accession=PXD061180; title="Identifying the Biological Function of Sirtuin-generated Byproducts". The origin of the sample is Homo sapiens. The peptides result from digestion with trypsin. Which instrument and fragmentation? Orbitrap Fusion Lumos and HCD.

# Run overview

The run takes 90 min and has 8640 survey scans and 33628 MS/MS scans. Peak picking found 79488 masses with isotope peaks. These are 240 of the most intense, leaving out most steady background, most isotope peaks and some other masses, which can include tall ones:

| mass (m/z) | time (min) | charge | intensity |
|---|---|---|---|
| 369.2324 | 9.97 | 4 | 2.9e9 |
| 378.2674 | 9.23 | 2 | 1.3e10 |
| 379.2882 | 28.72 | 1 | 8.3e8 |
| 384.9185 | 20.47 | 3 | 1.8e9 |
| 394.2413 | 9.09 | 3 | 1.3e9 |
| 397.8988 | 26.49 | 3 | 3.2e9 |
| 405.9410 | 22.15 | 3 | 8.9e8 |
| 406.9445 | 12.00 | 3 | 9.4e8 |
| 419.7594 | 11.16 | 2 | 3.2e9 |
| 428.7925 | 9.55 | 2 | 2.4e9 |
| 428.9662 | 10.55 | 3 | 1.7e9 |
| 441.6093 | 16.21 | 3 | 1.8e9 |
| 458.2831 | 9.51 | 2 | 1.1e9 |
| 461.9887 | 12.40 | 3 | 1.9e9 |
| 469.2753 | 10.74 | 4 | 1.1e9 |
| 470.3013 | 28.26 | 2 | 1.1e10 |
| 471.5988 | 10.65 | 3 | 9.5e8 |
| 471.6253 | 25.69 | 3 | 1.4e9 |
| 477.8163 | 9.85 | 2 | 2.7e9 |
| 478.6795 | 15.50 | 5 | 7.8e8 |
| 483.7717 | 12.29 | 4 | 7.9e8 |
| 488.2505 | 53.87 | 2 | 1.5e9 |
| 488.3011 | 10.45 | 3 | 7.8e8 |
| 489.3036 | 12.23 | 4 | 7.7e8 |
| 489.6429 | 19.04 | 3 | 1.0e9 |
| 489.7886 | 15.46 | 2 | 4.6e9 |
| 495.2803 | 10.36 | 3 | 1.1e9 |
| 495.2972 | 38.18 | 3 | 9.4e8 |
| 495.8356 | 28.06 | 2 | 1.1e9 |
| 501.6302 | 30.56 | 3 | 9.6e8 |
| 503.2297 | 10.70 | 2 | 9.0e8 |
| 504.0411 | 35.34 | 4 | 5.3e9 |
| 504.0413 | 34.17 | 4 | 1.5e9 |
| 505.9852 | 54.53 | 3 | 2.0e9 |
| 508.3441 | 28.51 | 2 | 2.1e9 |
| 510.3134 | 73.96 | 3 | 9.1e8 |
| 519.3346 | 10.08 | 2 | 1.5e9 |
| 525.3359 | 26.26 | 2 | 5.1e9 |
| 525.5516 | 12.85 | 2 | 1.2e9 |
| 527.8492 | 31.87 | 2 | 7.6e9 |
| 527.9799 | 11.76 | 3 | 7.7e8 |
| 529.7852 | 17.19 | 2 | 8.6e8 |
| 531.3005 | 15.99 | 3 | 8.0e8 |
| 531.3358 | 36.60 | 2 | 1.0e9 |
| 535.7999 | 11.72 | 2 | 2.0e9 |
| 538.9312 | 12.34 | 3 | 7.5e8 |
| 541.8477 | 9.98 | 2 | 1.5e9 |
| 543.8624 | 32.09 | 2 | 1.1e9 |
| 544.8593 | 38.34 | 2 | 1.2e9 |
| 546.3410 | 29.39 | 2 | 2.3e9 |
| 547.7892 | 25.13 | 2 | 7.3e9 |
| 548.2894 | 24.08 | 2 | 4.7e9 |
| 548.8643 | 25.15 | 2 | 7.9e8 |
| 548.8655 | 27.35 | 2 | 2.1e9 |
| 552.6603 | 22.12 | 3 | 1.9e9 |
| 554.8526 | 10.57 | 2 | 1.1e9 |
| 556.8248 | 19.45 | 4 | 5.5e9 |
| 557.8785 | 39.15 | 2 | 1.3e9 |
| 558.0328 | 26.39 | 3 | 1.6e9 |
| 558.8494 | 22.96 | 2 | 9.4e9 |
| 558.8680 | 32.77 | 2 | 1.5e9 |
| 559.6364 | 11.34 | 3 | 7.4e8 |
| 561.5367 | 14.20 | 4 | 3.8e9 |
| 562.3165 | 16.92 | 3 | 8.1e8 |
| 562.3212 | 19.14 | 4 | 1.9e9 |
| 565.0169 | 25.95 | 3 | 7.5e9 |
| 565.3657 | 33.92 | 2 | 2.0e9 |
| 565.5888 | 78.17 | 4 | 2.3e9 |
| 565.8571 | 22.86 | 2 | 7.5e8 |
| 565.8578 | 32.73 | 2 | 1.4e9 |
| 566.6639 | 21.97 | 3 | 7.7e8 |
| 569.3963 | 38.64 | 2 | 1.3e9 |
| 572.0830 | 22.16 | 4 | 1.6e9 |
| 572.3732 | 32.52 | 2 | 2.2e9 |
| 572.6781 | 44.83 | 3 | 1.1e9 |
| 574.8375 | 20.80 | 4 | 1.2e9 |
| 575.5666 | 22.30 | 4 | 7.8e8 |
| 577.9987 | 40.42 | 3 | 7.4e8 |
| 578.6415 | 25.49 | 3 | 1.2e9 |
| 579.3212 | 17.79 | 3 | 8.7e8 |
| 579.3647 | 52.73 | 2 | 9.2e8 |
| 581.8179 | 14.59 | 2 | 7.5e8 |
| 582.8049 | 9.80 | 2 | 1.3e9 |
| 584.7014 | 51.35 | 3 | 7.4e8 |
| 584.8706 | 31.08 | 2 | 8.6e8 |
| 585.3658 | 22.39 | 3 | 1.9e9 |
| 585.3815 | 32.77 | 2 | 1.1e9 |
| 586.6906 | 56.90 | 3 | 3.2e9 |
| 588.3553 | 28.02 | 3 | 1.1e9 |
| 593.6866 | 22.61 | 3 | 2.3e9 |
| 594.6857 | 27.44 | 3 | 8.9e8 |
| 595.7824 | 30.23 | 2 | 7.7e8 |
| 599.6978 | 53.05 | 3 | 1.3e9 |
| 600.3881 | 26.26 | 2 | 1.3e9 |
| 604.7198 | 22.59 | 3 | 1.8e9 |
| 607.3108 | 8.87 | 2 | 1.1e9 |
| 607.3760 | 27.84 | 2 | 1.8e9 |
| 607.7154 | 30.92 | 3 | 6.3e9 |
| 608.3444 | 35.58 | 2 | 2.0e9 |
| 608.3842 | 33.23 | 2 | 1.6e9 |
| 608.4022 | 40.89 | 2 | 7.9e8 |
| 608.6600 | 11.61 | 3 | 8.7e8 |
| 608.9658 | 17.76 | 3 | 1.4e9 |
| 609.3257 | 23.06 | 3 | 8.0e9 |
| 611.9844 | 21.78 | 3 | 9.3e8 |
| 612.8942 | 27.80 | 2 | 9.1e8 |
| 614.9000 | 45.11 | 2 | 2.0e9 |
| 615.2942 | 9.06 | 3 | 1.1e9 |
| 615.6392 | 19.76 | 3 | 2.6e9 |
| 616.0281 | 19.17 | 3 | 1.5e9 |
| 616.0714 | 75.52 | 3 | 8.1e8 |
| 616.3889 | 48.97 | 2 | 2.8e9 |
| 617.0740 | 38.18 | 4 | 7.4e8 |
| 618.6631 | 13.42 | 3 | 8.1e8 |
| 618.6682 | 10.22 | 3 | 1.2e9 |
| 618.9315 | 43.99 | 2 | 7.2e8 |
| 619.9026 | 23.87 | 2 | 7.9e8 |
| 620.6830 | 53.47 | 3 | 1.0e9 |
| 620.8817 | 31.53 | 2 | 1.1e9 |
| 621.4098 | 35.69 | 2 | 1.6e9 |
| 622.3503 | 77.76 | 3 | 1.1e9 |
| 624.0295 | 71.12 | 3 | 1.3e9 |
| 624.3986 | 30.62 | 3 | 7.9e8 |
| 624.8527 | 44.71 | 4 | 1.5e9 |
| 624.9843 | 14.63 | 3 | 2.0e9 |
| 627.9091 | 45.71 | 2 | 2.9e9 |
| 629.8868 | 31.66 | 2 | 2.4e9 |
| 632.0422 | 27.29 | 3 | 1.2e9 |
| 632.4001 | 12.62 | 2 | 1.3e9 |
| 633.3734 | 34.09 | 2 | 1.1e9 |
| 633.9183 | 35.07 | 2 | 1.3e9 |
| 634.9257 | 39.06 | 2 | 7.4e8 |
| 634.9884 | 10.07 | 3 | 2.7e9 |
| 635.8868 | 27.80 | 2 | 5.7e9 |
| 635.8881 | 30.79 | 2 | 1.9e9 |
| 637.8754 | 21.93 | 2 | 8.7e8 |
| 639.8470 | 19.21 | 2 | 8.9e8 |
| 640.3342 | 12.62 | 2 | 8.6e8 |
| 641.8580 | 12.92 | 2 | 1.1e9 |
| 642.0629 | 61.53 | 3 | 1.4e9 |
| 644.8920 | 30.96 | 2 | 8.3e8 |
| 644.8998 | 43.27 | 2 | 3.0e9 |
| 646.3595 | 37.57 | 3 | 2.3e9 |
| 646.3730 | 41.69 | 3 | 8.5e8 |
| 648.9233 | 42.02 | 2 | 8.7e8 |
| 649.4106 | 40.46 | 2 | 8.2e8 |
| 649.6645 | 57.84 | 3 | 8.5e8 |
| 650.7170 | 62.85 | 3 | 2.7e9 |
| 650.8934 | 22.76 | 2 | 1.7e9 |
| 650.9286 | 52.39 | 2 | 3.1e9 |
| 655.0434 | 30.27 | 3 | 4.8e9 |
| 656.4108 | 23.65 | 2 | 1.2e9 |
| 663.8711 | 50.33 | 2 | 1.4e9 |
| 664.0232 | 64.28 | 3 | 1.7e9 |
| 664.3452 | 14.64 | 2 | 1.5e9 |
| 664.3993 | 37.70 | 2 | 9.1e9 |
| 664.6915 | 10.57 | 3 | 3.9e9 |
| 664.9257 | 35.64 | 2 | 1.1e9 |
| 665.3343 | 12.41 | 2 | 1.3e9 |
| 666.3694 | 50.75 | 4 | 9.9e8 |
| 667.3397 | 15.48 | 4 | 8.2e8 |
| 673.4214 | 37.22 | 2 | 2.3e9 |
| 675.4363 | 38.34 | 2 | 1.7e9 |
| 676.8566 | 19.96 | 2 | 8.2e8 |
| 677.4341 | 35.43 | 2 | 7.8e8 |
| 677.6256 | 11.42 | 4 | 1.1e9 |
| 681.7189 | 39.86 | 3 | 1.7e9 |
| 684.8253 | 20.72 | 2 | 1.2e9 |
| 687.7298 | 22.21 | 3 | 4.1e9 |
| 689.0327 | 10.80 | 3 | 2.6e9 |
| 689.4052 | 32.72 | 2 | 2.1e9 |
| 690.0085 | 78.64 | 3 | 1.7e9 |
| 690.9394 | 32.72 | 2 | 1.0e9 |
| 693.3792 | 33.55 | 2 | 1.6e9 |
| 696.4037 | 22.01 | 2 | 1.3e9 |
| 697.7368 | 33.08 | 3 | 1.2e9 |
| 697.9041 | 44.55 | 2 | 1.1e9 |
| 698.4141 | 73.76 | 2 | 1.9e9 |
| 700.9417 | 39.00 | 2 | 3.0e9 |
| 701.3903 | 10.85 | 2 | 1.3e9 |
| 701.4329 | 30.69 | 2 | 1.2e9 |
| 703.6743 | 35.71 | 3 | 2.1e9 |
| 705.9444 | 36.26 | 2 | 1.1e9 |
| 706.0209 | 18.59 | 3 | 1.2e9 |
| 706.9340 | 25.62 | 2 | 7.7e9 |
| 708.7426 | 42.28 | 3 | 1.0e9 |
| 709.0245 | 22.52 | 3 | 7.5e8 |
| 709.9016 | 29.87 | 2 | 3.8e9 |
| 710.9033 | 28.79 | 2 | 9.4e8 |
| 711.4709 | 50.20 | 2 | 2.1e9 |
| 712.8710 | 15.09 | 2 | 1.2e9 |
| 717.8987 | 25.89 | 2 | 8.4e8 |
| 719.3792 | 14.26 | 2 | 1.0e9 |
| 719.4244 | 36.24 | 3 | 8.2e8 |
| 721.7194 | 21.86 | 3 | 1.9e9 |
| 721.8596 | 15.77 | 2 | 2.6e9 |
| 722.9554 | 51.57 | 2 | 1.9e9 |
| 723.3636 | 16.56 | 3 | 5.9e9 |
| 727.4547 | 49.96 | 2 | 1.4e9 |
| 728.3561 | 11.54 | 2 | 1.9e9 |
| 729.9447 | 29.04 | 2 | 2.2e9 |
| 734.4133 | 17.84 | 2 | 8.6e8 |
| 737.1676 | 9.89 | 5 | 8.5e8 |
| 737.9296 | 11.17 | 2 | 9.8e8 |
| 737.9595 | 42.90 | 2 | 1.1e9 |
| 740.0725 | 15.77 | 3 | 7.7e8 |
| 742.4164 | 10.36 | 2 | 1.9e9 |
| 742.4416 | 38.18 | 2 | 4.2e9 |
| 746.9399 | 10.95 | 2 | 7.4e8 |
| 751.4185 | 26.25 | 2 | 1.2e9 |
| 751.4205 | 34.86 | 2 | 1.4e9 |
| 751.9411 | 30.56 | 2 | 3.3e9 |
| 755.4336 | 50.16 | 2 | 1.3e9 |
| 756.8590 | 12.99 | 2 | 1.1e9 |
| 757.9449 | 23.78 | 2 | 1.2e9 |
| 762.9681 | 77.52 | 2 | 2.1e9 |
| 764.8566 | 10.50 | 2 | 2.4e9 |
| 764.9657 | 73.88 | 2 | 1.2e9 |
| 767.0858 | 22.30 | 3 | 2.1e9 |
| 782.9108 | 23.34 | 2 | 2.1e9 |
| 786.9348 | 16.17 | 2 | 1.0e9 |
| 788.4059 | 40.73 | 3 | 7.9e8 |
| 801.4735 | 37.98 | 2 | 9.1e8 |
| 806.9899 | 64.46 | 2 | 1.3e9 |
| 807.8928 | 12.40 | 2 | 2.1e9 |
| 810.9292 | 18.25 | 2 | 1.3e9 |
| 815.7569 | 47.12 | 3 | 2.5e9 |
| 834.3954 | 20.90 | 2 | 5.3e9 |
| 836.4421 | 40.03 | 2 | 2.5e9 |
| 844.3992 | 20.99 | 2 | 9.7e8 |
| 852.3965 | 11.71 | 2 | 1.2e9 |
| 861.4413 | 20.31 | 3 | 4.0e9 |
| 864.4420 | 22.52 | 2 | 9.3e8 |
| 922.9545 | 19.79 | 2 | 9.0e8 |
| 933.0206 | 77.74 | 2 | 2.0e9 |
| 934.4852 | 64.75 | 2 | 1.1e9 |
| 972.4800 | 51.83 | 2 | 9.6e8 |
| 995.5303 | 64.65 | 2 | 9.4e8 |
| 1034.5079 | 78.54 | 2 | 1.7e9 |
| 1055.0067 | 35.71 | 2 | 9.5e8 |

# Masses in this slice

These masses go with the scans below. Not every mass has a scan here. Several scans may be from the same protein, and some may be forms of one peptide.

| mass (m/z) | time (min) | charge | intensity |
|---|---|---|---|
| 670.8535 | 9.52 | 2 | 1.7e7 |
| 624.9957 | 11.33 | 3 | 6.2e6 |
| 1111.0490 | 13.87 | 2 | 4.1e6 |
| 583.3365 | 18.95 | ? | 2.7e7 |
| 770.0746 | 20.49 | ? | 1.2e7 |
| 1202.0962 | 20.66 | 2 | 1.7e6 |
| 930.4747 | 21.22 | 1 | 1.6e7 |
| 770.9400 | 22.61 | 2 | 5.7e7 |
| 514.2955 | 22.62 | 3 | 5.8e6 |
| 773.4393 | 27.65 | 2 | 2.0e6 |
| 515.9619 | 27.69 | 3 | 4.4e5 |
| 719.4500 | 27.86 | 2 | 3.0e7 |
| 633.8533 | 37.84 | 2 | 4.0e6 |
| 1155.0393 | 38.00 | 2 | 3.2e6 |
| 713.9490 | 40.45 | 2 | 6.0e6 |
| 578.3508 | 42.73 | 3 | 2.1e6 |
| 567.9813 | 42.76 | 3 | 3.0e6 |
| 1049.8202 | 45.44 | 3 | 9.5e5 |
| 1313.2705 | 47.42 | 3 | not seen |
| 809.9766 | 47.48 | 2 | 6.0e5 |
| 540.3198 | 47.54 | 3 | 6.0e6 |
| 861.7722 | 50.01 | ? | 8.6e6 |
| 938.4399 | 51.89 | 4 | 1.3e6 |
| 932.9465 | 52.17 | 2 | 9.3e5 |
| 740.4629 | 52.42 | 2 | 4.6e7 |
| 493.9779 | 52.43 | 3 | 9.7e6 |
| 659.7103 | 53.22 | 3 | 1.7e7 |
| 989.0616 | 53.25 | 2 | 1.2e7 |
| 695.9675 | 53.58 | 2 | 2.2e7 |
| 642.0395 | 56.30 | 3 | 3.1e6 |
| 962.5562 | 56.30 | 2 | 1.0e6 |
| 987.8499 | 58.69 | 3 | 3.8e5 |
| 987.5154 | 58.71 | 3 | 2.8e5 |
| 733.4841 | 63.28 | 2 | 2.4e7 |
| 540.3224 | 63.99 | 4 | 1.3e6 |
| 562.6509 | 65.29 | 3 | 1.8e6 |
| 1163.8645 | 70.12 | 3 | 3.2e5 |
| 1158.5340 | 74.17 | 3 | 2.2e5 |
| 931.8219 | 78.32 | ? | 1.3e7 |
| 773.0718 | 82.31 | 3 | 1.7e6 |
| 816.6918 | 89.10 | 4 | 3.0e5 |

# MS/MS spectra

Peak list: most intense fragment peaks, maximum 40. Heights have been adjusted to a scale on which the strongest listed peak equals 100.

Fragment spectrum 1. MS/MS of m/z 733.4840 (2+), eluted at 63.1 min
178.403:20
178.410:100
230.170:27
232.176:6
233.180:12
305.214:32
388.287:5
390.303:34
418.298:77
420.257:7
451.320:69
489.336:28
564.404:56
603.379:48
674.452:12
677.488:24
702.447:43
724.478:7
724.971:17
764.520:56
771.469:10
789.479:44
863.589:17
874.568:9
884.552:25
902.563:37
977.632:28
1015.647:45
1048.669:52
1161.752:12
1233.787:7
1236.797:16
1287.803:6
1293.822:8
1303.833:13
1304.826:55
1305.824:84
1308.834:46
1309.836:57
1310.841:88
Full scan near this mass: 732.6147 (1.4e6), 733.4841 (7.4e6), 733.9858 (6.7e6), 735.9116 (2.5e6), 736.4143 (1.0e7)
Interpreted peaks:
ion	m/z
y1+	451.320
y2+	564.404
y3+	677.488
y4+	764.520
y5+	863.589
y6+	977.632
y7+	1048.669
b1+	418.298
b2+	489.336
b3+	603.379
b4+	702.447
b5+	789.479
b6+	902.563
b7+	1015.647
b5-H2O+	771.469
b6-H2O+	884.552
a1+	390.303
a4+	674.452
a6+	874.568
p-H2O++	724.478
p-NH3++	724.971
cleaved tag	305.214
Match: [TMTpro]-IANVSILK[TMTpro] [firm, 99%]

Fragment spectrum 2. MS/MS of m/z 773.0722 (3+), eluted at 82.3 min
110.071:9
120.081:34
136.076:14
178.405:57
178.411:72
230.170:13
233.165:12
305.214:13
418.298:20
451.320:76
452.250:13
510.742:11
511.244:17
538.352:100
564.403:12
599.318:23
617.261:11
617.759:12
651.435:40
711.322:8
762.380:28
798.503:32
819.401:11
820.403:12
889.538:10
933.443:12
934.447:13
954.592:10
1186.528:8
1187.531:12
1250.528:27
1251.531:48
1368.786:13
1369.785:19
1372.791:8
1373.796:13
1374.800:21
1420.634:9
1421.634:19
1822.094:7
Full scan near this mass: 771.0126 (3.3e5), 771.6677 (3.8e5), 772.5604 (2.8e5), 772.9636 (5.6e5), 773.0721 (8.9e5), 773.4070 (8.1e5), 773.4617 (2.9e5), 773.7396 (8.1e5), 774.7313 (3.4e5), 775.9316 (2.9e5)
Interpreted peaks:
ion	m/z
y1+	451.320
y2+	538.352
y3+	651.435
y4+	798.503
y6+	954.592
b1+	452.250
b2+	599.318
b3+	762.380
b4+	819.401
b5+	933.443
b8+	1250.528
b10+	1420.634
b8-CH4SO+	1186.528
imm(F)	120.081
imm(Y)	136.076
cleaved tag	305.214
b5+ isotope	934.447
b8-CH4SO+ isotope	1187.531
Match: [TMTpro]-M[Oxidation]FYGNSDDIGVFLSK[TMTpro] [firm, 99%]

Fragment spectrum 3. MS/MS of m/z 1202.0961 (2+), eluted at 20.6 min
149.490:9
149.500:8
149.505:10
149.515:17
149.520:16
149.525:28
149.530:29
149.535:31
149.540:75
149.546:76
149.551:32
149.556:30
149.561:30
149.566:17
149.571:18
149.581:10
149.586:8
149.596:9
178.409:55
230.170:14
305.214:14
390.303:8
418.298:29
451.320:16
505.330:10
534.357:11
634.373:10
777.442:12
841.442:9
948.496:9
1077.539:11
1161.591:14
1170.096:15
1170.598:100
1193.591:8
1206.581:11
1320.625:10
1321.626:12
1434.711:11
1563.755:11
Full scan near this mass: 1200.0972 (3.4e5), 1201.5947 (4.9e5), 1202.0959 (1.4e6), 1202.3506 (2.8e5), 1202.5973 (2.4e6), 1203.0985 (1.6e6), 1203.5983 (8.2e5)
Interpreted peaks:
ion	m/z
y1+	451.320
y4+	841.442
b1+	418.298
b2+	505.330
b3+	634.373
b6+	948.496
b7+	1077.539
b8+	1206.581
b9+	1320.625
y2-CH4SO+	534.357
y4-CH4SO+	777.442
a1+	390.303
p-CH4SO++	1170.096
p-NH3++	1193.591
cleaved tag	305.214
b9+ isotope	1321.626
Match: [TMTpro]-LSEGQEEENLENEM[Oxidation]K[TMTpro] [firm, 99%]

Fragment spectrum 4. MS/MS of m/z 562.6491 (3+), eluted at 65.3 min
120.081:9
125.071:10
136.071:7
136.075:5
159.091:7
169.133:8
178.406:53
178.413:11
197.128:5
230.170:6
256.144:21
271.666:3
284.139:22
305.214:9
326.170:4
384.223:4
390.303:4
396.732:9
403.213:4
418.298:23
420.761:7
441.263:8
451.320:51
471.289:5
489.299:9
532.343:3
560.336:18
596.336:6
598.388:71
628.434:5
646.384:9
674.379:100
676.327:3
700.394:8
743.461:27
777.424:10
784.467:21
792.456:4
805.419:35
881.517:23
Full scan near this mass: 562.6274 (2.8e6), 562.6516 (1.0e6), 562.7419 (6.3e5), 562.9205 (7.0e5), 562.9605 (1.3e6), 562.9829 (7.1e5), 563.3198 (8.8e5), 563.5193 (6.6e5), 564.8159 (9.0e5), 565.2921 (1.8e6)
Interpreted peaks:
ion	m/z
y1+	451.320
y2+	598.388
y3+	784.467
y4+	881.517
y4++	441.263
b2+	489.299
b3+	560.336
b4+	674.379
b5+	805.419
y3-NH3++	384.223
b2-H2O+	471.289
a3+	532.343
a4+	646.384
a5+	777.424
internal PW-CO	256.144
internal PW	284.139
imm(F)	120.081
imm(W)	159.091
cleaved tag	305.214
Match: [TMTpro]-PSANMPWFK[TMTpro] [firm, 99%]

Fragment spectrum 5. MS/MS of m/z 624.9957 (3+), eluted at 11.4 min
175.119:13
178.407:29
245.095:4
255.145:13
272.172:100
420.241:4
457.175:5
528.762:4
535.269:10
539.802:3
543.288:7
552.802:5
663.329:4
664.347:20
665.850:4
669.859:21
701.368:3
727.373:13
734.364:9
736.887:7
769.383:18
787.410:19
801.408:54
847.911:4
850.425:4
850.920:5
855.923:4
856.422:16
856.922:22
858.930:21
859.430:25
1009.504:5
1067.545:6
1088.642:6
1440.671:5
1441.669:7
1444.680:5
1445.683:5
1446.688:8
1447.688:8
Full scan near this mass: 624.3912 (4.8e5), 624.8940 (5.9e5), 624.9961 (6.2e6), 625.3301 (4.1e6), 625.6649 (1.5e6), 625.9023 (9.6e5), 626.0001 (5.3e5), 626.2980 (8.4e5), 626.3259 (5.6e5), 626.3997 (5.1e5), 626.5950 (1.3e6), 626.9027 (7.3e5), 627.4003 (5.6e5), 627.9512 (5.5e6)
Interpreted peaks:
ion	m/z
y1+	175.119
y2+	272.172
y5+	543.288
y7+	769.383
y12++	669.859
y13++	727.373
b1+	420.241
b2+	535.269
b3+	663.329
b4+	734.364
b7++	552.802
b9++	665.850
b10++	701.368
b11++	736.887
b12++	801.408
y2-NH3+	255.145
y9-NH3+	1009.504
Match: [TMTpro]-DDQALTRPEAAEPR [firm, 99%]

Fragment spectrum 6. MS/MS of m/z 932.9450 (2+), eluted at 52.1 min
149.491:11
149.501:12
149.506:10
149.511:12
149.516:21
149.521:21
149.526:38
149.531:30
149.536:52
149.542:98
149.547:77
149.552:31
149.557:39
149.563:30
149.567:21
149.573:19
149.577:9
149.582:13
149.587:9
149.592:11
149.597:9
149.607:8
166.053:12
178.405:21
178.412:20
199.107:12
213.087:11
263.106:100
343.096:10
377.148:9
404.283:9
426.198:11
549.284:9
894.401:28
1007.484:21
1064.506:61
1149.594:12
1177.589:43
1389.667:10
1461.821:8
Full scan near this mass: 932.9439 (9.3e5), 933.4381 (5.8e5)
Interpreted peaks:
ion	m/z
y1+	166.053
y2+	263.106
y3+	377.148
b2+	549.284
b5+	894.401
b6+	1007.484
b7+	1064.506
b8+	1177.589
b10+	1389.667
y2-CH4SO+	199.107
a8+	1149.594
internal PDVN	426.198
Match: [TMTpro]-EDSEELGLPDVNPM[Oxidation] [firm, 99%]

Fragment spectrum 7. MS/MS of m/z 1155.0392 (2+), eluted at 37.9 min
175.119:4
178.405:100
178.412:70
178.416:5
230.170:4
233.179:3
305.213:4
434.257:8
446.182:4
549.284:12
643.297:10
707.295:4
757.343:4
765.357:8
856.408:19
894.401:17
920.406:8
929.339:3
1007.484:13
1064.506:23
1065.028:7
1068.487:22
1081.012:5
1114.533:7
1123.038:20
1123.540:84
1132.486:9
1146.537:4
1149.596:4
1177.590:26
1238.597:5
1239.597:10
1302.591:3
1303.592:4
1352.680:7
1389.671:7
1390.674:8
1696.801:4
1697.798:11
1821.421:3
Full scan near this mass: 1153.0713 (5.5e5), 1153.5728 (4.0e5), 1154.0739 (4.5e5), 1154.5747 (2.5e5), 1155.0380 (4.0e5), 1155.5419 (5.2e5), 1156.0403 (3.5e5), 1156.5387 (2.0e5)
Relative to scan 6, the neutral mass is about 444.19 Da heavier. Recurring here: scan 6's b2+, b5+, b6+, b7+, b8+ and b10+. Shifted by that mass: that scan's y2+ to 707.295 (y5+ here).
Interpreted peaks:
ion	m/z
y1+	175.119
y5+	707.295
y7+	920.406
y9+	1132.486
y11+	1302.591
b1+	434.257
b2+	549.284
b4+	765.357
b5+	894.401
b6+	1007.484
b7+	1064.506
b8+	1177.590
b10+	1389.671
y3-NH3+	446.182
y5-CH4SO+	643.297
y6-CH4SO+	757.343
y7-CH4SO+	856.408
y9-CH4SO+	1068.487
y11-CH4SO+	1238.597
y15-CH4SO+	1696.801
a8+	1149.596
p-CH4SO++	1123.038
cleaved tag	305.213
y11+ isotope	1303.592
b10+ isotope	1390.674
Match: [TMTpro]-EDSEELGLPDVNPM[Oxidation]C[Carbamidomethyl]QR [firm, 98%]

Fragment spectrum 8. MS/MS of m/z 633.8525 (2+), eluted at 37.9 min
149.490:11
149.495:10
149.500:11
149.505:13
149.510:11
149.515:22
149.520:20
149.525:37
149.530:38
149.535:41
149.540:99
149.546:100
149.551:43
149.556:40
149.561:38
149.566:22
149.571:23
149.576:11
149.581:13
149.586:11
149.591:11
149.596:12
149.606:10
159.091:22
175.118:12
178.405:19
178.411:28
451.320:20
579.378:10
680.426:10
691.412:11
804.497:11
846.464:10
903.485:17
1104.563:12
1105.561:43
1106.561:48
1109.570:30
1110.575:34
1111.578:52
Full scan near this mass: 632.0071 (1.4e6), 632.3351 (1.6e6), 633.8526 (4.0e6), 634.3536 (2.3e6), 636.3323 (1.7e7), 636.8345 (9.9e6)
Interpreted peaks:
ion	m/z
y1+	175.118
b3+	691.412
b4+	804.497
Match: [TMTpro]-LC[Carbamidomethyl]LLC[Carbamidomethyl]QR [good, 90%]

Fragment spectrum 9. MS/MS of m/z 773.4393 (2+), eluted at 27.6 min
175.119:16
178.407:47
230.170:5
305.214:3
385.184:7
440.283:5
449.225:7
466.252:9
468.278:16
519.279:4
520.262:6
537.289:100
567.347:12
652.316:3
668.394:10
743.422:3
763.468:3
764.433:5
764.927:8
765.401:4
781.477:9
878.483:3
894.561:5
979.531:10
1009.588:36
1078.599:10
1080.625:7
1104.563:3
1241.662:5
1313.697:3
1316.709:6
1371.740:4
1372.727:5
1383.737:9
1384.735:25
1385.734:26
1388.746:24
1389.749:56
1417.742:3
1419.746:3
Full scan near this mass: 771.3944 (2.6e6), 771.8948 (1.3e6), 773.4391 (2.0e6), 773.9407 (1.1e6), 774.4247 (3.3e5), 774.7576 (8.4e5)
Interpreted peaks:
ion	m/z
y1+	175.119
y4+	466.252
y5+	537.289
y6+	652.316
y7+	765.401
y8+	878.483
y9+	979.531
y10+	1078.599
b1+	468.278
b2+	567.347
b3+	668.394
b4+	781.477
b5+	894.561
b6+	1009.588
b7+	1080.625
y4-NH3+	449.225
y5-NH3+	520.262
b4-H2O+	763.468
a1+	440.283
p-H2O++	764.433
p-NH3++	764.927
cleaved tag	305.214
Match: [TMTpro]-YVTIIDAPGHR [firm, 99%]

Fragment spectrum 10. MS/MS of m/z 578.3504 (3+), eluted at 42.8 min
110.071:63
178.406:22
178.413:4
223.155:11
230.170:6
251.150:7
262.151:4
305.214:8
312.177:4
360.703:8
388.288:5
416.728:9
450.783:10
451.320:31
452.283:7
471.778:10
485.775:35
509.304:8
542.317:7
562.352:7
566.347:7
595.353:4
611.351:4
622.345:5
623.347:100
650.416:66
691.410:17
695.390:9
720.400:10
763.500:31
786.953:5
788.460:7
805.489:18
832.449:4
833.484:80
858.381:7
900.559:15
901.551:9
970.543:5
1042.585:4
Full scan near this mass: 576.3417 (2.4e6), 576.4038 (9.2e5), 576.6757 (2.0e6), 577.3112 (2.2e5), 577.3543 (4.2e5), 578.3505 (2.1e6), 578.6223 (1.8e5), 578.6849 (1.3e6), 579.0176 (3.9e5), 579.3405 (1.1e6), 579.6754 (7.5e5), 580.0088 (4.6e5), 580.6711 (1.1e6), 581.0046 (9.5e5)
Interpreted peaks:
ion	m/z
y1+	451.320
y3+	650.416
y4+	763.500
y5+	900.559
y5++	450.783
b1+	452.283
b2+	509.304
b3+	623.347
b4+	720.400
b5+	833.484
b6+	970.543
b6++	485.775
b7++	542.317
y2-NH3+	562.352
a3+	595.353
a5+	805.489
internal LH-CO	223.155
internal LH	251.150
imm(H)	110.071
cleaved tag	305.214
Match: [TMTpro]-FGNPLHIAQK[TMTpro] [firm, 99%]

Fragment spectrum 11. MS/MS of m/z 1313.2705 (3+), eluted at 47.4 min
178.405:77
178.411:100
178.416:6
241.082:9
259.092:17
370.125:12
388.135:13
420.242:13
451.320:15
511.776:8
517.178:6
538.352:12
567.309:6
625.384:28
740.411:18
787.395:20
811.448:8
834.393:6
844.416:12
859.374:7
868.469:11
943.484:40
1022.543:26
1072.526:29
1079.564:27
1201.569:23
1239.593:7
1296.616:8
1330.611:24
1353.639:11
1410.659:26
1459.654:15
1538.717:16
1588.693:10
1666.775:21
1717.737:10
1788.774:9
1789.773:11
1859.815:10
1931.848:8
Interpreted peaks:
ion	m/z
y1+	451.320
y2+	538.352
y3+	625.384
y4+	740.411
y5+	811.448
y6+	868.469
y8+	1022.543
y8++	511.776
y9+	1079.564
y10+	1239.593
y11+	1296.616
y12+	1353.639
y13+	1410.659
y15+	1538.717
y17+	1666.775
b1+	420.242
b2+	567.309
b4+	787.395
b5+	844.416
b6+	943.484
b7+	1072.526
b8+	1201.569
b9+	1330.611
b10+	1459.654
b11+	1588.693
b12+	1717.737
b13+	1788.774
b14+	1859.815
internal EE-H2O	241.082
internal EE	259.092
internal EEE-H2O	370.125
internal EEE	388.135
internal EEEE	517.178
b13+ isotope	1789.773
Match: [TMTpro]-DFGYGVEEEEEEAAAAGGGVGAGAGGGC[Carbamidomethyl]GPGGADSSK[TMTpro] [firm, 99%]

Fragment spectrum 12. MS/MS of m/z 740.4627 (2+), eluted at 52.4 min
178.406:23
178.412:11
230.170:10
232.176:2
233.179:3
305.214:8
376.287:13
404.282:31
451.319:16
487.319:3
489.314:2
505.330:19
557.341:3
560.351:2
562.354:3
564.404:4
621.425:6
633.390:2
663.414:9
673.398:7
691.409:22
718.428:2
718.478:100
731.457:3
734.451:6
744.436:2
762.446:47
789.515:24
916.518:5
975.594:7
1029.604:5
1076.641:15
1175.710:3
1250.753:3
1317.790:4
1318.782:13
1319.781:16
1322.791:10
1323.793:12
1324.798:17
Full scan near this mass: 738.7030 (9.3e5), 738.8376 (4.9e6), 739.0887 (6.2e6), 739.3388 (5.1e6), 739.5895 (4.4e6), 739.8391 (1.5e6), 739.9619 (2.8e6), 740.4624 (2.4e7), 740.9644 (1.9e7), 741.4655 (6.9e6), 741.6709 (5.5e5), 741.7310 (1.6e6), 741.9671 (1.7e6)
Interpreted peaks:
ion	m/z
y1+	451.319
y2+	564.404
y3+	621.425
y4+	718.478
y5+	789.515
y6+	975.594
y7+	1076.641
b1+	404.282
b2+	505.330
b3+	691.409
b4+	762.446
b6+	916.518
b7+	1029.604
b2-H2O+	487.319
b3-H2O+	673.398
b4-H2O+	744.436
a1+	376.287
a3+	663.414
a4+	734.451
p-H2O++	731.457
cleaved tag	305.214
Match: [TMTpro]-VTWAPGLK[TMTpro] [firm, 99%]

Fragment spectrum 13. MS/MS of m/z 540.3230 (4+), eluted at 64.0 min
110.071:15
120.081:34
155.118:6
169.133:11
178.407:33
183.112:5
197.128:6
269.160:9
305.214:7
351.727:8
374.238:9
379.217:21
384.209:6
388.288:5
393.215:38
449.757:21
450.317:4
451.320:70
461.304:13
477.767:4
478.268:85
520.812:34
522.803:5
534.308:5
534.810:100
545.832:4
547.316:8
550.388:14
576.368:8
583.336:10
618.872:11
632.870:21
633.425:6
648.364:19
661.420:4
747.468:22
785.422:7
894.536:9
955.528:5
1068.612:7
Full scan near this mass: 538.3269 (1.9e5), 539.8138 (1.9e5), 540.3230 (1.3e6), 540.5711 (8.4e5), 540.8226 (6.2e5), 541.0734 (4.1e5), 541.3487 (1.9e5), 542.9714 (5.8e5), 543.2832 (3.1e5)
Interpreted peaks:
ion	m/z
y1+	451.320
y2+	550.388
y3+	633.425
y4+	747.468
y4++	374.238
y5+	894.536
y7++	545.832
b3+	547.316
b4+	648.364
b5+	785.422
b5++	393.215
b6++	449.757
b7+	955.528
b7++	478.268
b8+	1068.612
b8++	534.810
b9++	583.336
b10++	632.870
b5-H2O++	384.209
internal T[Dehydrated]V-CO	155.118
internal PV-CO	169.133
internal T[Dehydrated]V	183.112
internal PV	197.128
imm(H)	110.071
imm(F)	120.081
cleaved tag	305.214
Match: [TMTpro]-GGQTHLGLPVFNT[Dehydrated]VK[TMTpro] [good, 90%]

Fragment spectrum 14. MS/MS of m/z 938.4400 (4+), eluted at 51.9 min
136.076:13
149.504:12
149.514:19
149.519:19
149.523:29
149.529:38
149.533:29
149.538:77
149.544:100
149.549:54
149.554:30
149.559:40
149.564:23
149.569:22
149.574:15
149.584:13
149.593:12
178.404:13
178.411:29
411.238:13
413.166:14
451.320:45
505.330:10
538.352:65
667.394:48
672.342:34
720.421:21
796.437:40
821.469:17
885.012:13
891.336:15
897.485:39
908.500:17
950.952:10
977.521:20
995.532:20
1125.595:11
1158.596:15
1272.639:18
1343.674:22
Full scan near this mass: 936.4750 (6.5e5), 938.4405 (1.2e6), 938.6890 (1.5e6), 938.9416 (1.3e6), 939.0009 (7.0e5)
Interpreted peaks:
ion	m/z
y1+	451.320
y2+	538.352
y3+	667.394
y4+	796.437
y5+	897.485
y7+	1125.595
y14++	950.952
b2+	505.330
b4+	720.421
b5+	821.469
b6+	908.500
b7+	995.532
b8+	1158.596
b9+	1272.639
b10+	1343.674
b7-H2O+	977.521
internal PGEE	413.166
imm(Y)	136.076
Match: [TMTpro]-SLSQTSSYNASM[Oxidation]ADSPGEESFEDLTEESK[TMTpro] [firm, 99%]

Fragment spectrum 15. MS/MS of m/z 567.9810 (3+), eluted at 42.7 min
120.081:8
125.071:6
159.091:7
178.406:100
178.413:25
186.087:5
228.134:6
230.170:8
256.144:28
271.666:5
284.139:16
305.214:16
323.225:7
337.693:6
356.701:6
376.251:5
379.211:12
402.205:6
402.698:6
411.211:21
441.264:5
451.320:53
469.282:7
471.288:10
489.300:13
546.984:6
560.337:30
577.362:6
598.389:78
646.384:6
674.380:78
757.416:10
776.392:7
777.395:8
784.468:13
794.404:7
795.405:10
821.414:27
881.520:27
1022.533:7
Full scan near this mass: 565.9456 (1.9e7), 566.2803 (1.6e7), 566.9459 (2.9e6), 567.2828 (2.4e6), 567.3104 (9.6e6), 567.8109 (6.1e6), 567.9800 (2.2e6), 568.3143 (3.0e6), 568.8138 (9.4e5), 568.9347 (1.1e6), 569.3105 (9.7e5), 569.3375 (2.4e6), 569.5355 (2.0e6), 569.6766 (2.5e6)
Against scan 4, this peptide measures about 16.00 Da heavier. Shared peaks include scan 4's b2+, b3+, b4+, y1+, y2+, y3+, y4+ and y4++. Moved by the same mass: scan 4's b5+ to 821.414.
Interpreted peaks:
ion	m/z
y1+	451.320
y2+	598.389
y3+	784.468
y4+	881.520
y4++	441.264
b2+	489.300
b3+	560.337
b4+	674.380
b5+	821.414
b2-H2O+	471.288
b5-CH4SO+	757.416
a4+	646.384
internal AN	186.087
internal PW-CO	256.144
internal PW	284.139
imm(F)	120.081
imm(W)	159.091
cleaved tag	305.214
Match: [TMTpro]-PSANM[Oxidation]PWFK[TMTpro] [firm, 99%]

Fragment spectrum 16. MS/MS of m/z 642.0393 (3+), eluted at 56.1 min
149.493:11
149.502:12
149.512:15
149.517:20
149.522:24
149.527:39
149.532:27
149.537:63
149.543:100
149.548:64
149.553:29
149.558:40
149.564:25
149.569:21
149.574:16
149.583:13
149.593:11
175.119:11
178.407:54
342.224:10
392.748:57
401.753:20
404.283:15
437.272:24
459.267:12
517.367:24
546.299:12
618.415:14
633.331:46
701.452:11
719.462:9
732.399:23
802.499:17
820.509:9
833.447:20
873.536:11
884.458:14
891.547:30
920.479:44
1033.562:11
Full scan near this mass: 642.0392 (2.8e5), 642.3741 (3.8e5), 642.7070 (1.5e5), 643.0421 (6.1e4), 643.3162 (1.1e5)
Interpreted peaks:
ion	m/z
y1+	175.119
y4+	459.267
y5+	546.299
y6+	633.331
y7+	732.399
y8+	833.447
y9+	920.479
y10+	1033.562
b1+	404.283
b2+	517.367
b3+	618.415
b4+	719.462
b5+	820.509
b6+	891.547
b4-H2O+	701.452
b5-H2O+	802.499
b6-H2O+	873.536
Match: [TMTpro]-VLTTTALSTVSSGVQR [firm, 99%]

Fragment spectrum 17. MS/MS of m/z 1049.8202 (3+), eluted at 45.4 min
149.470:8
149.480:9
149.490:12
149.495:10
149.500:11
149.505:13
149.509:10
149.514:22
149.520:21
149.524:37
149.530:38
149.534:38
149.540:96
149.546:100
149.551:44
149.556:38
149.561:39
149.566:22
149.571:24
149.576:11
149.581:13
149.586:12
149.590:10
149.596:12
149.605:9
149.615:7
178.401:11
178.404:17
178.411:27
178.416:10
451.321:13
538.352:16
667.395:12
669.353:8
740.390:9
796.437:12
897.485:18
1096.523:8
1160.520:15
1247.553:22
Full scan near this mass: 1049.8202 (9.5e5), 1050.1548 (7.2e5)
Against scan 14, the neutral mass is about 603.29 Da lighter. Shared peaks include that scan's y1+, y2+, y3+, y4+ and y5+. Shifted by that mass: scan 14's b9+ to 669.353 (b3+ here), b10+ to 740.390 (b4+ here).
Interpreted peaks:
ion	m/z
y1+	451.321
y2+	538.352
y3+	667.395
y4+	796.437
y5+	897.485
b3+	669.353
b4+	740.390
b8+	1160.520
b9+	1247.553
b8-CH4SO+	1096.523
Match: [TMTpro]-SYNASM[Oxidation]ADSPGEESFEDLTEESK[TMTpro] [good, 90%]

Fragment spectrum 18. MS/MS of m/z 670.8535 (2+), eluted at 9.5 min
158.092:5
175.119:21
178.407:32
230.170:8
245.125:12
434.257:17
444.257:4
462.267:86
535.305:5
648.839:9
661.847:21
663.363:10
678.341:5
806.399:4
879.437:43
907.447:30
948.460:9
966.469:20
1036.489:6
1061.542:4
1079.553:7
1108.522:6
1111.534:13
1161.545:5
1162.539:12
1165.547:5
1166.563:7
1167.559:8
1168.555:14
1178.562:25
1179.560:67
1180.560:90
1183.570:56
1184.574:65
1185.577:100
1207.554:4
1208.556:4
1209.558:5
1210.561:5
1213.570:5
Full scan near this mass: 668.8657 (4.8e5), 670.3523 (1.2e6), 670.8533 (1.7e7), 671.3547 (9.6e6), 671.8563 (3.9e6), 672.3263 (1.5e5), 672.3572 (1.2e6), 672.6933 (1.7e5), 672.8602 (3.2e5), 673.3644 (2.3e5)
Interpreted peaks:
ion	m/z
y1+	175.119
y4+	462.267
y6+	678.341
y7+	806.399
y8+	907.447
b1+	434.257
b2+	535.305
b3+	663.363
b5+	879.437
b6+	966.469
b7+	1079.553
y1-NH3+	158.092
y2-NH3+	245.125
y4-H2O+	444.257
b6-H2O+	948.460
b7-H2O+	1061.542
p-H2O++	661.847
Match: [TMTpro]-ETQTDSISR [firm, 99%]

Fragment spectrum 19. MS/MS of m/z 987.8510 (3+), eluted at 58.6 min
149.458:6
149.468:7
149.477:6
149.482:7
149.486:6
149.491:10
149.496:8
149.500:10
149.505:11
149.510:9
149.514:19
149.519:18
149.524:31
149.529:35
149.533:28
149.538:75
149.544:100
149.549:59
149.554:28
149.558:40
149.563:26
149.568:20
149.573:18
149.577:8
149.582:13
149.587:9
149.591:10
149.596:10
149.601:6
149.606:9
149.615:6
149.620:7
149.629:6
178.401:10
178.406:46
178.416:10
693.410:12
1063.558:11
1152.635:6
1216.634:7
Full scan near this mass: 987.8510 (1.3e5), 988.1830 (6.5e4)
Interpreted peaks:
ion	m/z
y11+	1216.634
b4+	693.410
b8+	1063.558
y11-CH4SO+	1152.635
Match: [TMTpro]-SSTLPSADPQLQSQPSLNLSPVM[Oxidation]SR isolated at M+1 [tentative, 60%]

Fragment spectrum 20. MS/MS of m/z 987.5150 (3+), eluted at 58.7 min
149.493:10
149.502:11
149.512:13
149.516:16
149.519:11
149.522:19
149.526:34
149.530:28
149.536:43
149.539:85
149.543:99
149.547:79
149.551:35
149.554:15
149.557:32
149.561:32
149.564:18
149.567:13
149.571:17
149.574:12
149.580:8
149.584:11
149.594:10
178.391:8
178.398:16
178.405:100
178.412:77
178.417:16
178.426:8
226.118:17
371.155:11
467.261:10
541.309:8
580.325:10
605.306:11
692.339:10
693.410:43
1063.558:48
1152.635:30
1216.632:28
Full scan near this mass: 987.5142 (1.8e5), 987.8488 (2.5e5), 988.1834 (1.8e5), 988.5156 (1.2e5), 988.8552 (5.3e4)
Interpreted peaks:
ion	m/z
y5+	605.306
y6+	692.339
y11+	1216.632
b3+	580.325
b4+	693.410
b8+	1063.558
y5-CH4SO+	541.309
y11-CH4SO+	1152.635
Match: [TMTpro]-SSTLPSADPQLQSQPSLNLSPVM[Oxidation]SR [good, 90%]

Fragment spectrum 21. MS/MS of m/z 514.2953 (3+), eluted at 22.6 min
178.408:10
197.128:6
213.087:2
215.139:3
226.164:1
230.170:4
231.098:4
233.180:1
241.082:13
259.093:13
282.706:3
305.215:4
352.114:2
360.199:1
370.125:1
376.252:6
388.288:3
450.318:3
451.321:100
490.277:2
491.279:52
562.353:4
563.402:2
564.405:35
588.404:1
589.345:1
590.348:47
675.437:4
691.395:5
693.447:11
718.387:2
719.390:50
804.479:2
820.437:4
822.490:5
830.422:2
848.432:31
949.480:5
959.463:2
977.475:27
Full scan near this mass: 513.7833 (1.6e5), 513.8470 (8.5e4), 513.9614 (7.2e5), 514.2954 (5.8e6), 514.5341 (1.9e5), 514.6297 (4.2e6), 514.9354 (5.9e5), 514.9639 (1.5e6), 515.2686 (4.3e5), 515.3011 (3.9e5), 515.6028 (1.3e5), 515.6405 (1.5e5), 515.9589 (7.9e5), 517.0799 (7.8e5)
Interpreted peaks:
ion	m/z
y1+	451.321
y1++	226.164
y2+	564.405
y2++	282.706
y3+	693.447
y4+	822.490
b1+	376.252
b2+	491.279
b3+	590.348
b4+	719.390
b5+	848.432
b6+	977.475
y3-H2O+	675.437
y4-H2O+	804.479
b5-H2O+	830.422
b6-H2O+	959.463
a3+	562.353
a4+	691.395
a5+	820.437
a6+	949.480
internal EE-CO	231.098
internal EE-H2O	241.082
internal EE	259.093
cleaved tag	305.215
Match: [TMTpro]-ADVEEEIK[TMTpro] [firm, 99%]

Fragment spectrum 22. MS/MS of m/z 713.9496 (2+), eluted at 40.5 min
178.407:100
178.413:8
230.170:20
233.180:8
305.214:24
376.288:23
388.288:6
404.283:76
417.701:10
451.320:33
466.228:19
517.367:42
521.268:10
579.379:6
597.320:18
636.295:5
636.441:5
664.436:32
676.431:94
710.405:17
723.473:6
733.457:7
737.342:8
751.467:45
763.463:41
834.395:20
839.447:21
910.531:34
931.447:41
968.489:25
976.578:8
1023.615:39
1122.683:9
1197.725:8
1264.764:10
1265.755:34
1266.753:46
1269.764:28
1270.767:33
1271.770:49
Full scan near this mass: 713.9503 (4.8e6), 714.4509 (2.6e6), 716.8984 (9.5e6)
Interpreted peaks:
ion	m/z
y1+	451.320
y2+	579.379
y3+	676.431
y4+	763.463
y5+	910.531
y6+	1023.615
b1+	404.283
b2+	517.367
b3+	664.436
b4+	751.467
b6+	976.578
b4-H2O+	733.457
a1+	376.288
a3+	636.441
a4+	723.473
cleaved tag	305.214
Match: [TMTpro]-VIFSPQK[TMTpro] [firm, 99%]

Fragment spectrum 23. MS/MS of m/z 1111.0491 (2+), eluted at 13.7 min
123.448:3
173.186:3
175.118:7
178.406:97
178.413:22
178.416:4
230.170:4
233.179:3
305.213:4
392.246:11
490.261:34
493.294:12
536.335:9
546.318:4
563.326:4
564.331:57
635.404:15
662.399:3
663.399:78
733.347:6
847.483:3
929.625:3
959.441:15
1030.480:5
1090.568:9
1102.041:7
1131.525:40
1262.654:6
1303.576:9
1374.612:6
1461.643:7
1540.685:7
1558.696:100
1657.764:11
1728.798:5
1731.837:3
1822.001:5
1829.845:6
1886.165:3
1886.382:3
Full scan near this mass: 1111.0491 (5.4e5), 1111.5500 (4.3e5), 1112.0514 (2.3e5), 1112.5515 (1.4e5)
Interpreted peaks:
ion	m/z
y1+	175.118
y4+	490.261
y6+	733.347
y8+	959.441
y9+	1030.480
y10+	1131.525
y12+	1303.576
y13+	1374.612
y14+	1461.643
y15+	1558.696
y16+	1657.764
y17+	1728.798
y18+	1829.845
b1+	392.246
b2+	493.294
b3+	564.331
b4+	663.399
b6+	847.483
b9+	1090.568
b11+	1262.654
b15+	1731.837
y15-H2O+	1540.685
b3-H2O+	546.318
a3+	536.335
a4+	635.404
p-H2O++	1102.041
cleaved tag	305.213
Match: [TMTpro]-STAVPSAGDTAPEQDSVER [firm, 99%]

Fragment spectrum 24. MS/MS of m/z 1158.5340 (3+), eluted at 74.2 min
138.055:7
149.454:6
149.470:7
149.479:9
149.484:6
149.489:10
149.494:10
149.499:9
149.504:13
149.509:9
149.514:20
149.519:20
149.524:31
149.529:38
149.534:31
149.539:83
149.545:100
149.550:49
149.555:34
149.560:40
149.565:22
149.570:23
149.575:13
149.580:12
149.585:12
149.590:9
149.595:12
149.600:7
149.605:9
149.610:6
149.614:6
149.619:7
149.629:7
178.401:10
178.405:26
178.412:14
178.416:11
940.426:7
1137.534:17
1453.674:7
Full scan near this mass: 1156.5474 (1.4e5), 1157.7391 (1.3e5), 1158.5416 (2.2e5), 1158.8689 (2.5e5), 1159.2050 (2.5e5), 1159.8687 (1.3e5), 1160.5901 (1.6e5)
Interpreted peaks:
ion	m/z
y12+	1453.674
b5+	940.426
Match: [TMTpro]-M[Oxidation]TEEEVEMLVAGHEDSNGC[Carbamidomethyl]INYEELVR [tentative, 60%]

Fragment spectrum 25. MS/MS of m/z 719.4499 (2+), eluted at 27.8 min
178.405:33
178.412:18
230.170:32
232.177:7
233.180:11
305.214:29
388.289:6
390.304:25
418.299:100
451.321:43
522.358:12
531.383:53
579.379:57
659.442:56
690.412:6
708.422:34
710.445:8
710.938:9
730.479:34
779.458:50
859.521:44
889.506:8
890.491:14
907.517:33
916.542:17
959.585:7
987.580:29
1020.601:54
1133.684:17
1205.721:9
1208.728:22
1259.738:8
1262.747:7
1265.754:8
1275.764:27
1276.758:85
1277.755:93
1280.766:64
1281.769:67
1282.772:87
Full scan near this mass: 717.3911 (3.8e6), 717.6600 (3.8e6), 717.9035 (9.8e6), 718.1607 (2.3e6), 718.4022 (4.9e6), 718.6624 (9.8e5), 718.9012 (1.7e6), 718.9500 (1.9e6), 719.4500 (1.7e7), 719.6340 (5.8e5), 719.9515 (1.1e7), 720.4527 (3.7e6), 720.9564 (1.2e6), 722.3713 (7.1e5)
Interpreted peaks:
ion	m/z
y1+	451.321
y2+	579.379
y3+	708.422
y4+	779.458
y5+	907.517
y6+	1020.601
b1+	418.299
b2+	531.383
b3+	659.442
b4+	730.479
b5+	859.521
b6+	987.580
y3-H2O+	690.412
y5-H2O+	889.506
y5-NH3+	890.491
a1+	390.304
a6+	959.585
p-H2O++	710.445
p-NH3++	710.938
cleaved tag	305.214
Match: [TMTpro]-LLQAEQK[TMTpro] [fair, 75%]

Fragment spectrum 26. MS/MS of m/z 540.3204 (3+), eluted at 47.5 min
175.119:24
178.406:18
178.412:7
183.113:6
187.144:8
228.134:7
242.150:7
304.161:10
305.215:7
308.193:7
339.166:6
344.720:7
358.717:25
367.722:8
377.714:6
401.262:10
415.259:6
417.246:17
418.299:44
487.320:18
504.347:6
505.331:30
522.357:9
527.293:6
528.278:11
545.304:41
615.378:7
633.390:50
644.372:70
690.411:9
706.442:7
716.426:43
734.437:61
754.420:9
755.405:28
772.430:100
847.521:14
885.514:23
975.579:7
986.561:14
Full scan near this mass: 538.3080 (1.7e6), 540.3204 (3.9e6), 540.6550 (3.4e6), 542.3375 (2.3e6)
Interpreted peaks:
ion	m/z
y1+	175.119
y2+	304.161
y3+	417.246
y4+	545.304
y5+	644.372
y6+	772.430
y7+	885.514
y8+	986.561
b1+	418.299
b2+	505.331
b3+	633.390
b4+	734.437
b5+	847.521
b6+	975.579
y4-H2O+	527.293
y4-NH3+	528.278
y6-H2O+	754.420
y6-NH3+	755.405
y6-H2O++	377.714
b2-H2O+	487.320
b3-H2O+	615.378
b4-H2O+	716.426
a4+	706.442
internal QV	228.134
internal LQ	242.150
cleaved tag	305.215
Match: [TMTpro]-LSQTLQVQLER [firm, 99%]

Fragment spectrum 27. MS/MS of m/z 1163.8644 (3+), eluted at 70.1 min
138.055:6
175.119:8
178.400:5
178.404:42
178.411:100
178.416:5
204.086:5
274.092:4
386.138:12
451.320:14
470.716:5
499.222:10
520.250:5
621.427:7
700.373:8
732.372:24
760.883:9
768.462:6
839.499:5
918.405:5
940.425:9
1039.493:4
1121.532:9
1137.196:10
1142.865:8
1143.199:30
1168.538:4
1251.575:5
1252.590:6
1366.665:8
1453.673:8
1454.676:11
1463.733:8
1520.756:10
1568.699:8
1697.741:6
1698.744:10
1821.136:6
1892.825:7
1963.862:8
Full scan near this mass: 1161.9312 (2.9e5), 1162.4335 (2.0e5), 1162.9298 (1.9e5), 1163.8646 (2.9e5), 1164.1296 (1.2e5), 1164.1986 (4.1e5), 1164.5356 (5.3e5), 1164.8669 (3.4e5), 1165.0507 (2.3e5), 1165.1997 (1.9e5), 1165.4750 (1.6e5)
Interpreted peaks:
ion	m/z
y1+	175.119
y10+	1252.590
y12+	1453.673
y13+	1568.699
y14+	1697.741
b5+	940.425
b6+	1039.493
b7+	1168.538
b8-CH4SO+	1251.575
b10-CH4SO+	1463.733
y12+ isotope	1454.676
y14+ isotope	1698.744
Match: [TMTpro]-M[Oxidation]TEEEVEM[Oxidation]LVAGHEDSNGC[Carbamidomethyl]INYEELVR [good, 90%]

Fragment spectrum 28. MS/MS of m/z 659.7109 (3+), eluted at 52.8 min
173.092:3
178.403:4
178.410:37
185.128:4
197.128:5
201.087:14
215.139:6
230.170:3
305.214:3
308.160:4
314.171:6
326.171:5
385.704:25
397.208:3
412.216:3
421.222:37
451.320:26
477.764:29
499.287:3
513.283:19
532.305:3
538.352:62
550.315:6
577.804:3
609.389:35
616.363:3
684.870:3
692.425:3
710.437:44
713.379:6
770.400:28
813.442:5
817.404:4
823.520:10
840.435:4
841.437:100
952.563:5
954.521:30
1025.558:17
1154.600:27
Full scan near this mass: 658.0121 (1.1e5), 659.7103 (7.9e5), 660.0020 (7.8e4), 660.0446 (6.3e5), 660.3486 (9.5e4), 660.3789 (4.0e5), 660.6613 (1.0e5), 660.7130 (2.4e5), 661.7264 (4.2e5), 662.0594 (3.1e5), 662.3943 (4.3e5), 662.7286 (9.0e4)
Interpreted peaks:
ion	m/z
y1+	451.320
y2+	538.352
y3+	609.389
y4+	710.437
y5+	823.520
y6+	952.563
b3+	550.315
b4+	713.379
b5+	770.400
b6+	841.437
b7+	954.521
b8+	1025.558
b9+	1154.600
y4-H2O+	692.425
b3-H2O+	532.305
a6+	813.442
internal TA	173.092
internal AL	185.128
internal IT-H2O	197.128
internal AE	201.087
internal IT	215.139
internal LAE	314.171
cleaved tag	305.214
Match: [TMTpro]-TGSYGALAEITASK[TMTpro] [firm, 99%]

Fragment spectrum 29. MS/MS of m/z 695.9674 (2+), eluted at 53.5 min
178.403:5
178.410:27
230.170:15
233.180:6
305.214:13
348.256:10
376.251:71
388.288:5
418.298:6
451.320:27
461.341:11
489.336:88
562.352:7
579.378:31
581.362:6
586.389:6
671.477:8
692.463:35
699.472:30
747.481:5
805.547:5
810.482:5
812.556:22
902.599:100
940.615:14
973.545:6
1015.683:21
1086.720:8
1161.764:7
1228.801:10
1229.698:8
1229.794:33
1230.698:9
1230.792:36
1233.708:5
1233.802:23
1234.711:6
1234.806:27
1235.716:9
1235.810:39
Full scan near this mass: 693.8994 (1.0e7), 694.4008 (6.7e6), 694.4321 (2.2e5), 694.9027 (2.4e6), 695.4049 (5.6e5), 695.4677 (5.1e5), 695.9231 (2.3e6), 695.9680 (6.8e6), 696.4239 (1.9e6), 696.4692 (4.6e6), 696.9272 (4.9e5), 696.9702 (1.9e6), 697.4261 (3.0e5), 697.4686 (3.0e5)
Interpreted peaks:
ion	m/z
y1+	451.320
y2+	579.378
y3+	692.463
y4+	805.547
y5+	902.599
y6+	1015.683
b1+	376.251
b2+	489.336
b3+	586.389
b4+	699.472
b5+	812.556
b6+	940.615
y2-NH3+	562.352
a1+	348.256
a2+	461.341
a4+	671.477
cleaved tag	305.214
Match: [TMTpro]-ALPIIQK[TMTpro] [firm, 98%]

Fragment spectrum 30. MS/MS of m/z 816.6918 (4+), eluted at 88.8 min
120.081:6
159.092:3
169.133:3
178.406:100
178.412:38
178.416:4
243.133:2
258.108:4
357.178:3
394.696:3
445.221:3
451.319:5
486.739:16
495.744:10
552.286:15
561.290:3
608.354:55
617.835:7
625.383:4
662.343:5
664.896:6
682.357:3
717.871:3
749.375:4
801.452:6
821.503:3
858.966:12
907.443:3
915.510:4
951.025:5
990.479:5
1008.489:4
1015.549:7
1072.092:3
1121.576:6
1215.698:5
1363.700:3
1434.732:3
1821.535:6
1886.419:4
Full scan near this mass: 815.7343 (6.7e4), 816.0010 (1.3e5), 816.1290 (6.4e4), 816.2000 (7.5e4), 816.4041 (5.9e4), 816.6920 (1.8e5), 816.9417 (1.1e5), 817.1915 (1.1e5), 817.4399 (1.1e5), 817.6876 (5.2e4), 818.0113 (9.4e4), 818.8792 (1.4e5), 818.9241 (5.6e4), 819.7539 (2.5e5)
Interpreted peaks:
ion	m/z
y1+	451.319
y8+	1215.698
y8++	608.354
y9++	664.896
y11++	801.452
y12++	858.966
y13++	915.510
y14++	951.025
y15++	1015.549
y16++	1072.092
b4+	662.343
b5+	749.375
b7+	907.443
b8+	1008.489
b9+	1121.576
b11+	1363.700
b12+	1434.732
b8-H2O+	990.479
Match: [TMTpro]-DGNASGTTLLEALDC[Carbamidomethyl]ILPPTRPTDK[TMTpro] [firm, 99%]

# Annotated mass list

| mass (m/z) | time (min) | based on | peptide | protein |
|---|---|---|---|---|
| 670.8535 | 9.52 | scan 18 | [TMTpro]-ETQTDSISR | PPP1R12A |
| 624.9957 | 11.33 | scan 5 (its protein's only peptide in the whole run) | [TMTpro]-DDQALTRPEAAEPR | FGFRL1 (rests on one peptide) |
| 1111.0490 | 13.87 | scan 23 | [TMTpro]-STAVPSAGDTAPEQDSVER | CHTF18 |
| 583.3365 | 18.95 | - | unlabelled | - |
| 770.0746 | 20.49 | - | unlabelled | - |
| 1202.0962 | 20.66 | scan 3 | [TMTpro]-LSEGQEEENLENEM[Oxidation]K[TMTpro] | RABEP1 |
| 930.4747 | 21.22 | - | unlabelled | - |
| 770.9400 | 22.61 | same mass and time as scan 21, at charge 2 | [TMTpro]-ADVEEEIK[TMTpro] | RABEP1 |
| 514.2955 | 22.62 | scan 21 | [TMTpro]-ADVEEEIK[TMTpro] | RABEP1 |
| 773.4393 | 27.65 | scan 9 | [TMTpro]-YVTIIDAPGHR | EEF1A1 (or a close relative) |
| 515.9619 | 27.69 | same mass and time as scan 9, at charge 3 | [TMTpro]-YVTIIDAPGHR | EEF1A1 (or a close relative) |
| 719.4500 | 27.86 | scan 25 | [TMTpro]-LLQAEQK[TMTpro] (uncertain) | - |
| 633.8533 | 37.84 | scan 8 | [TMTpro]-LC[Carbamidomethyl]LLC[Carbamidomethyl]QR | RFFL |
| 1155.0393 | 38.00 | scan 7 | [TMTpro]-EDSEELGLPDVNPM[Oxidation]C[Carbamidomethyl]QR | ARHGAP29 |
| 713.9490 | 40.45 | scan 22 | [TMTpro]-VIFSPQK[TMTpro] | VPS33B |
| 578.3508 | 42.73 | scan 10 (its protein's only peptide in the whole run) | [TMTpro]-FGNPLHIAQK[TMTpro] | NFRKB (rests on one peptide) |
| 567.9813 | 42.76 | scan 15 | [TMTpro]-PSANM[Oxidation]PWFK[TMTpro] | EEF1A1 (or a close relative) |
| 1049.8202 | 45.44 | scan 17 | [TMTpro]-SYNASM[Oxidation]ADSPGEESFEDLTEESK[TMTpro] | NSMAF |
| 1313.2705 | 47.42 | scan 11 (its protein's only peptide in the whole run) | [TMTpro]-DFGYGVEEEEEEAAAAGGGVGAGAGGGC[Carbamidomethyl]GPGGADSSK[TMTpro] | RRAGC (rests on one peptide) |
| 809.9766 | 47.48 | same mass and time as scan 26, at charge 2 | [TMTpro]-LSQTLQVQLER | RABEP1 |
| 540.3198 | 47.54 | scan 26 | [TMTpro]-LSQTLQVQLER | RABEP1 |
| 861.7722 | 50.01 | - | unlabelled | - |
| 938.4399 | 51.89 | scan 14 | [TMTpro]-SLSQTSSYNASM[Oxidation]ADSPGEESFEDLTEESK[TMTpro] | NSMAF |
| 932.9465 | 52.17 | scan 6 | [TMTpro]-EDSEELGLPDVNPM[Oxidation] | ARHGAP29 |
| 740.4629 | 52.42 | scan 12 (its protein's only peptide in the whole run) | [TMTpro]-VTWAPGLK[TMTpro] | WDR73 (rests on one peptide) |
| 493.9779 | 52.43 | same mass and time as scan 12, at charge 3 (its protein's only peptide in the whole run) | [TMTpro]-VTWAPGLK[TMTpro] | WDR73 (rests on one peptide) |
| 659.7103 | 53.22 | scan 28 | [TMTpro]-TGSYGALAEITASK[TMTpro] | PPP1R12A |
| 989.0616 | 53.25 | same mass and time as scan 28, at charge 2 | [TMTpro]-TGSYGALAEITASK[TMTpro] | PPP1R12A |
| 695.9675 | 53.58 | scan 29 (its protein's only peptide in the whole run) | [TMTpro]-ALPIIQK[TMTpro] | PLIN2 (rests on one peptide) |
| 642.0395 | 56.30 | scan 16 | [TMTpro]-VLTTTALSTVSSGVQR | CLASP2 |
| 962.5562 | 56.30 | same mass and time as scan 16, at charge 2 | [TMTpro]-VLTTTALSTVSSGVQR | CLASP2 |
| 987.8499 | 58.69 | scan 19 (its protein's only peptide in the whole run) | [TMTpro]-SSTLPSADPQLQSQPSLNLSPVM[Oxidation]SR isolated at M+1 (uncertain) | E2F7, if the peptide is right (rests on one peptide) |
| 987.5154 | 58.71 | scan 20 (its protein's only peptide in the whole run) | [TMTpro]-SSTLPSADPQLQSQPSLNLSPVM[Oxidation]SR | E2F7 (rests on one peptide) |
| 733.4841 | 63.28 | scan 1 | [TMTpro]-IANVSILK[TMTpro] | VPS33B |
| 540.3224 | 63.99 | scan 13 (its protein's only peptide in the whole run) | [TMTpro]-GGQTHLGLPVFNT[Dehydrated]VK[TMTpro] | SUCLG1 (rests on one peptide) |
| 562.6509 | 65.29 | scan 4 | [TMTpro]-PSANMPWFK[TMTpro] | EEF1A1 (or a close relative) |
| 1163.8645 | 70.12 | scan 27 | [TMTpro]-M[Oxidation]TEEEVEM[Oxidation]LVAGHEDSNGC[Carbamidomethyl]INYEELVR | a variant or close relative of MYL6 |
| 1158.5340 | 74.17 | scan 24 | [TMTpro]-M[Oxidation]TEEEVEMLVAGHEDSNGC[Carbamidomethyl]INYEELVR (uncertain) | a variant or close relative of MYL6, if the peptide is right |
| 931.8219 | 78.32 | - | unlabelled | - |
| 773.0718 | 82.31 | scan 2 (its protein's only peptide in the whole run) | [TMTpro]-M[Oxidation]FYGNSDDIGVFLSK[TMTpro] | RBPJ (rests on one peptide) |
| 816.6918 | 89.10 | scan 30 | [TMTpro]-DGNASGTTLLEALDC[Carbamidomethyl]ILPPTRPTDK[TMTpro] | EEF1A1 (or a close relative) |

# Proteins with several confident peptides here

- Scans 1 and 22: 2 peptides of Vacuolar protein sorting-associated protein 33B (VPS33B, Q9H267). These scans cover residues 52-59 and 113-119 of its 617 residues.
- Scans 3, 21 and 26: 3 peptides of Rab GTPase-binding effector protein 1 (RABEP1, Q15276). These scans cover residues 161-175, 338-345 and 824-834 of its 862 residues.
- Scans 4, 9, 15 and 30: 3 peptides of Elongation factor 1-alpha 1 (EEF1A1, P68104). These scans cover residues 86-96, 204-212 and 220-244 of its 462 residues. Each could also come from a close relative.
- Scans 6 and 7: 2 peptides of Rho GTPase-activating protein 29 (ARHGAP29, Q52LW3). These scans cover residues 1225-1241 of its 1261 residues.
- Scans 14 and 17: 2 peptides of Protein FAN (NSMAF, Q92636). These scans cover residues 582-610 of its 917 residues.
- Scans 18 and 28: 2 peptides of Protein phosphatase 1 regulatory subunit 12A (PPP1R12A, O14974). These scans cover residues 443-456 and 881-889 of its 1030 residues.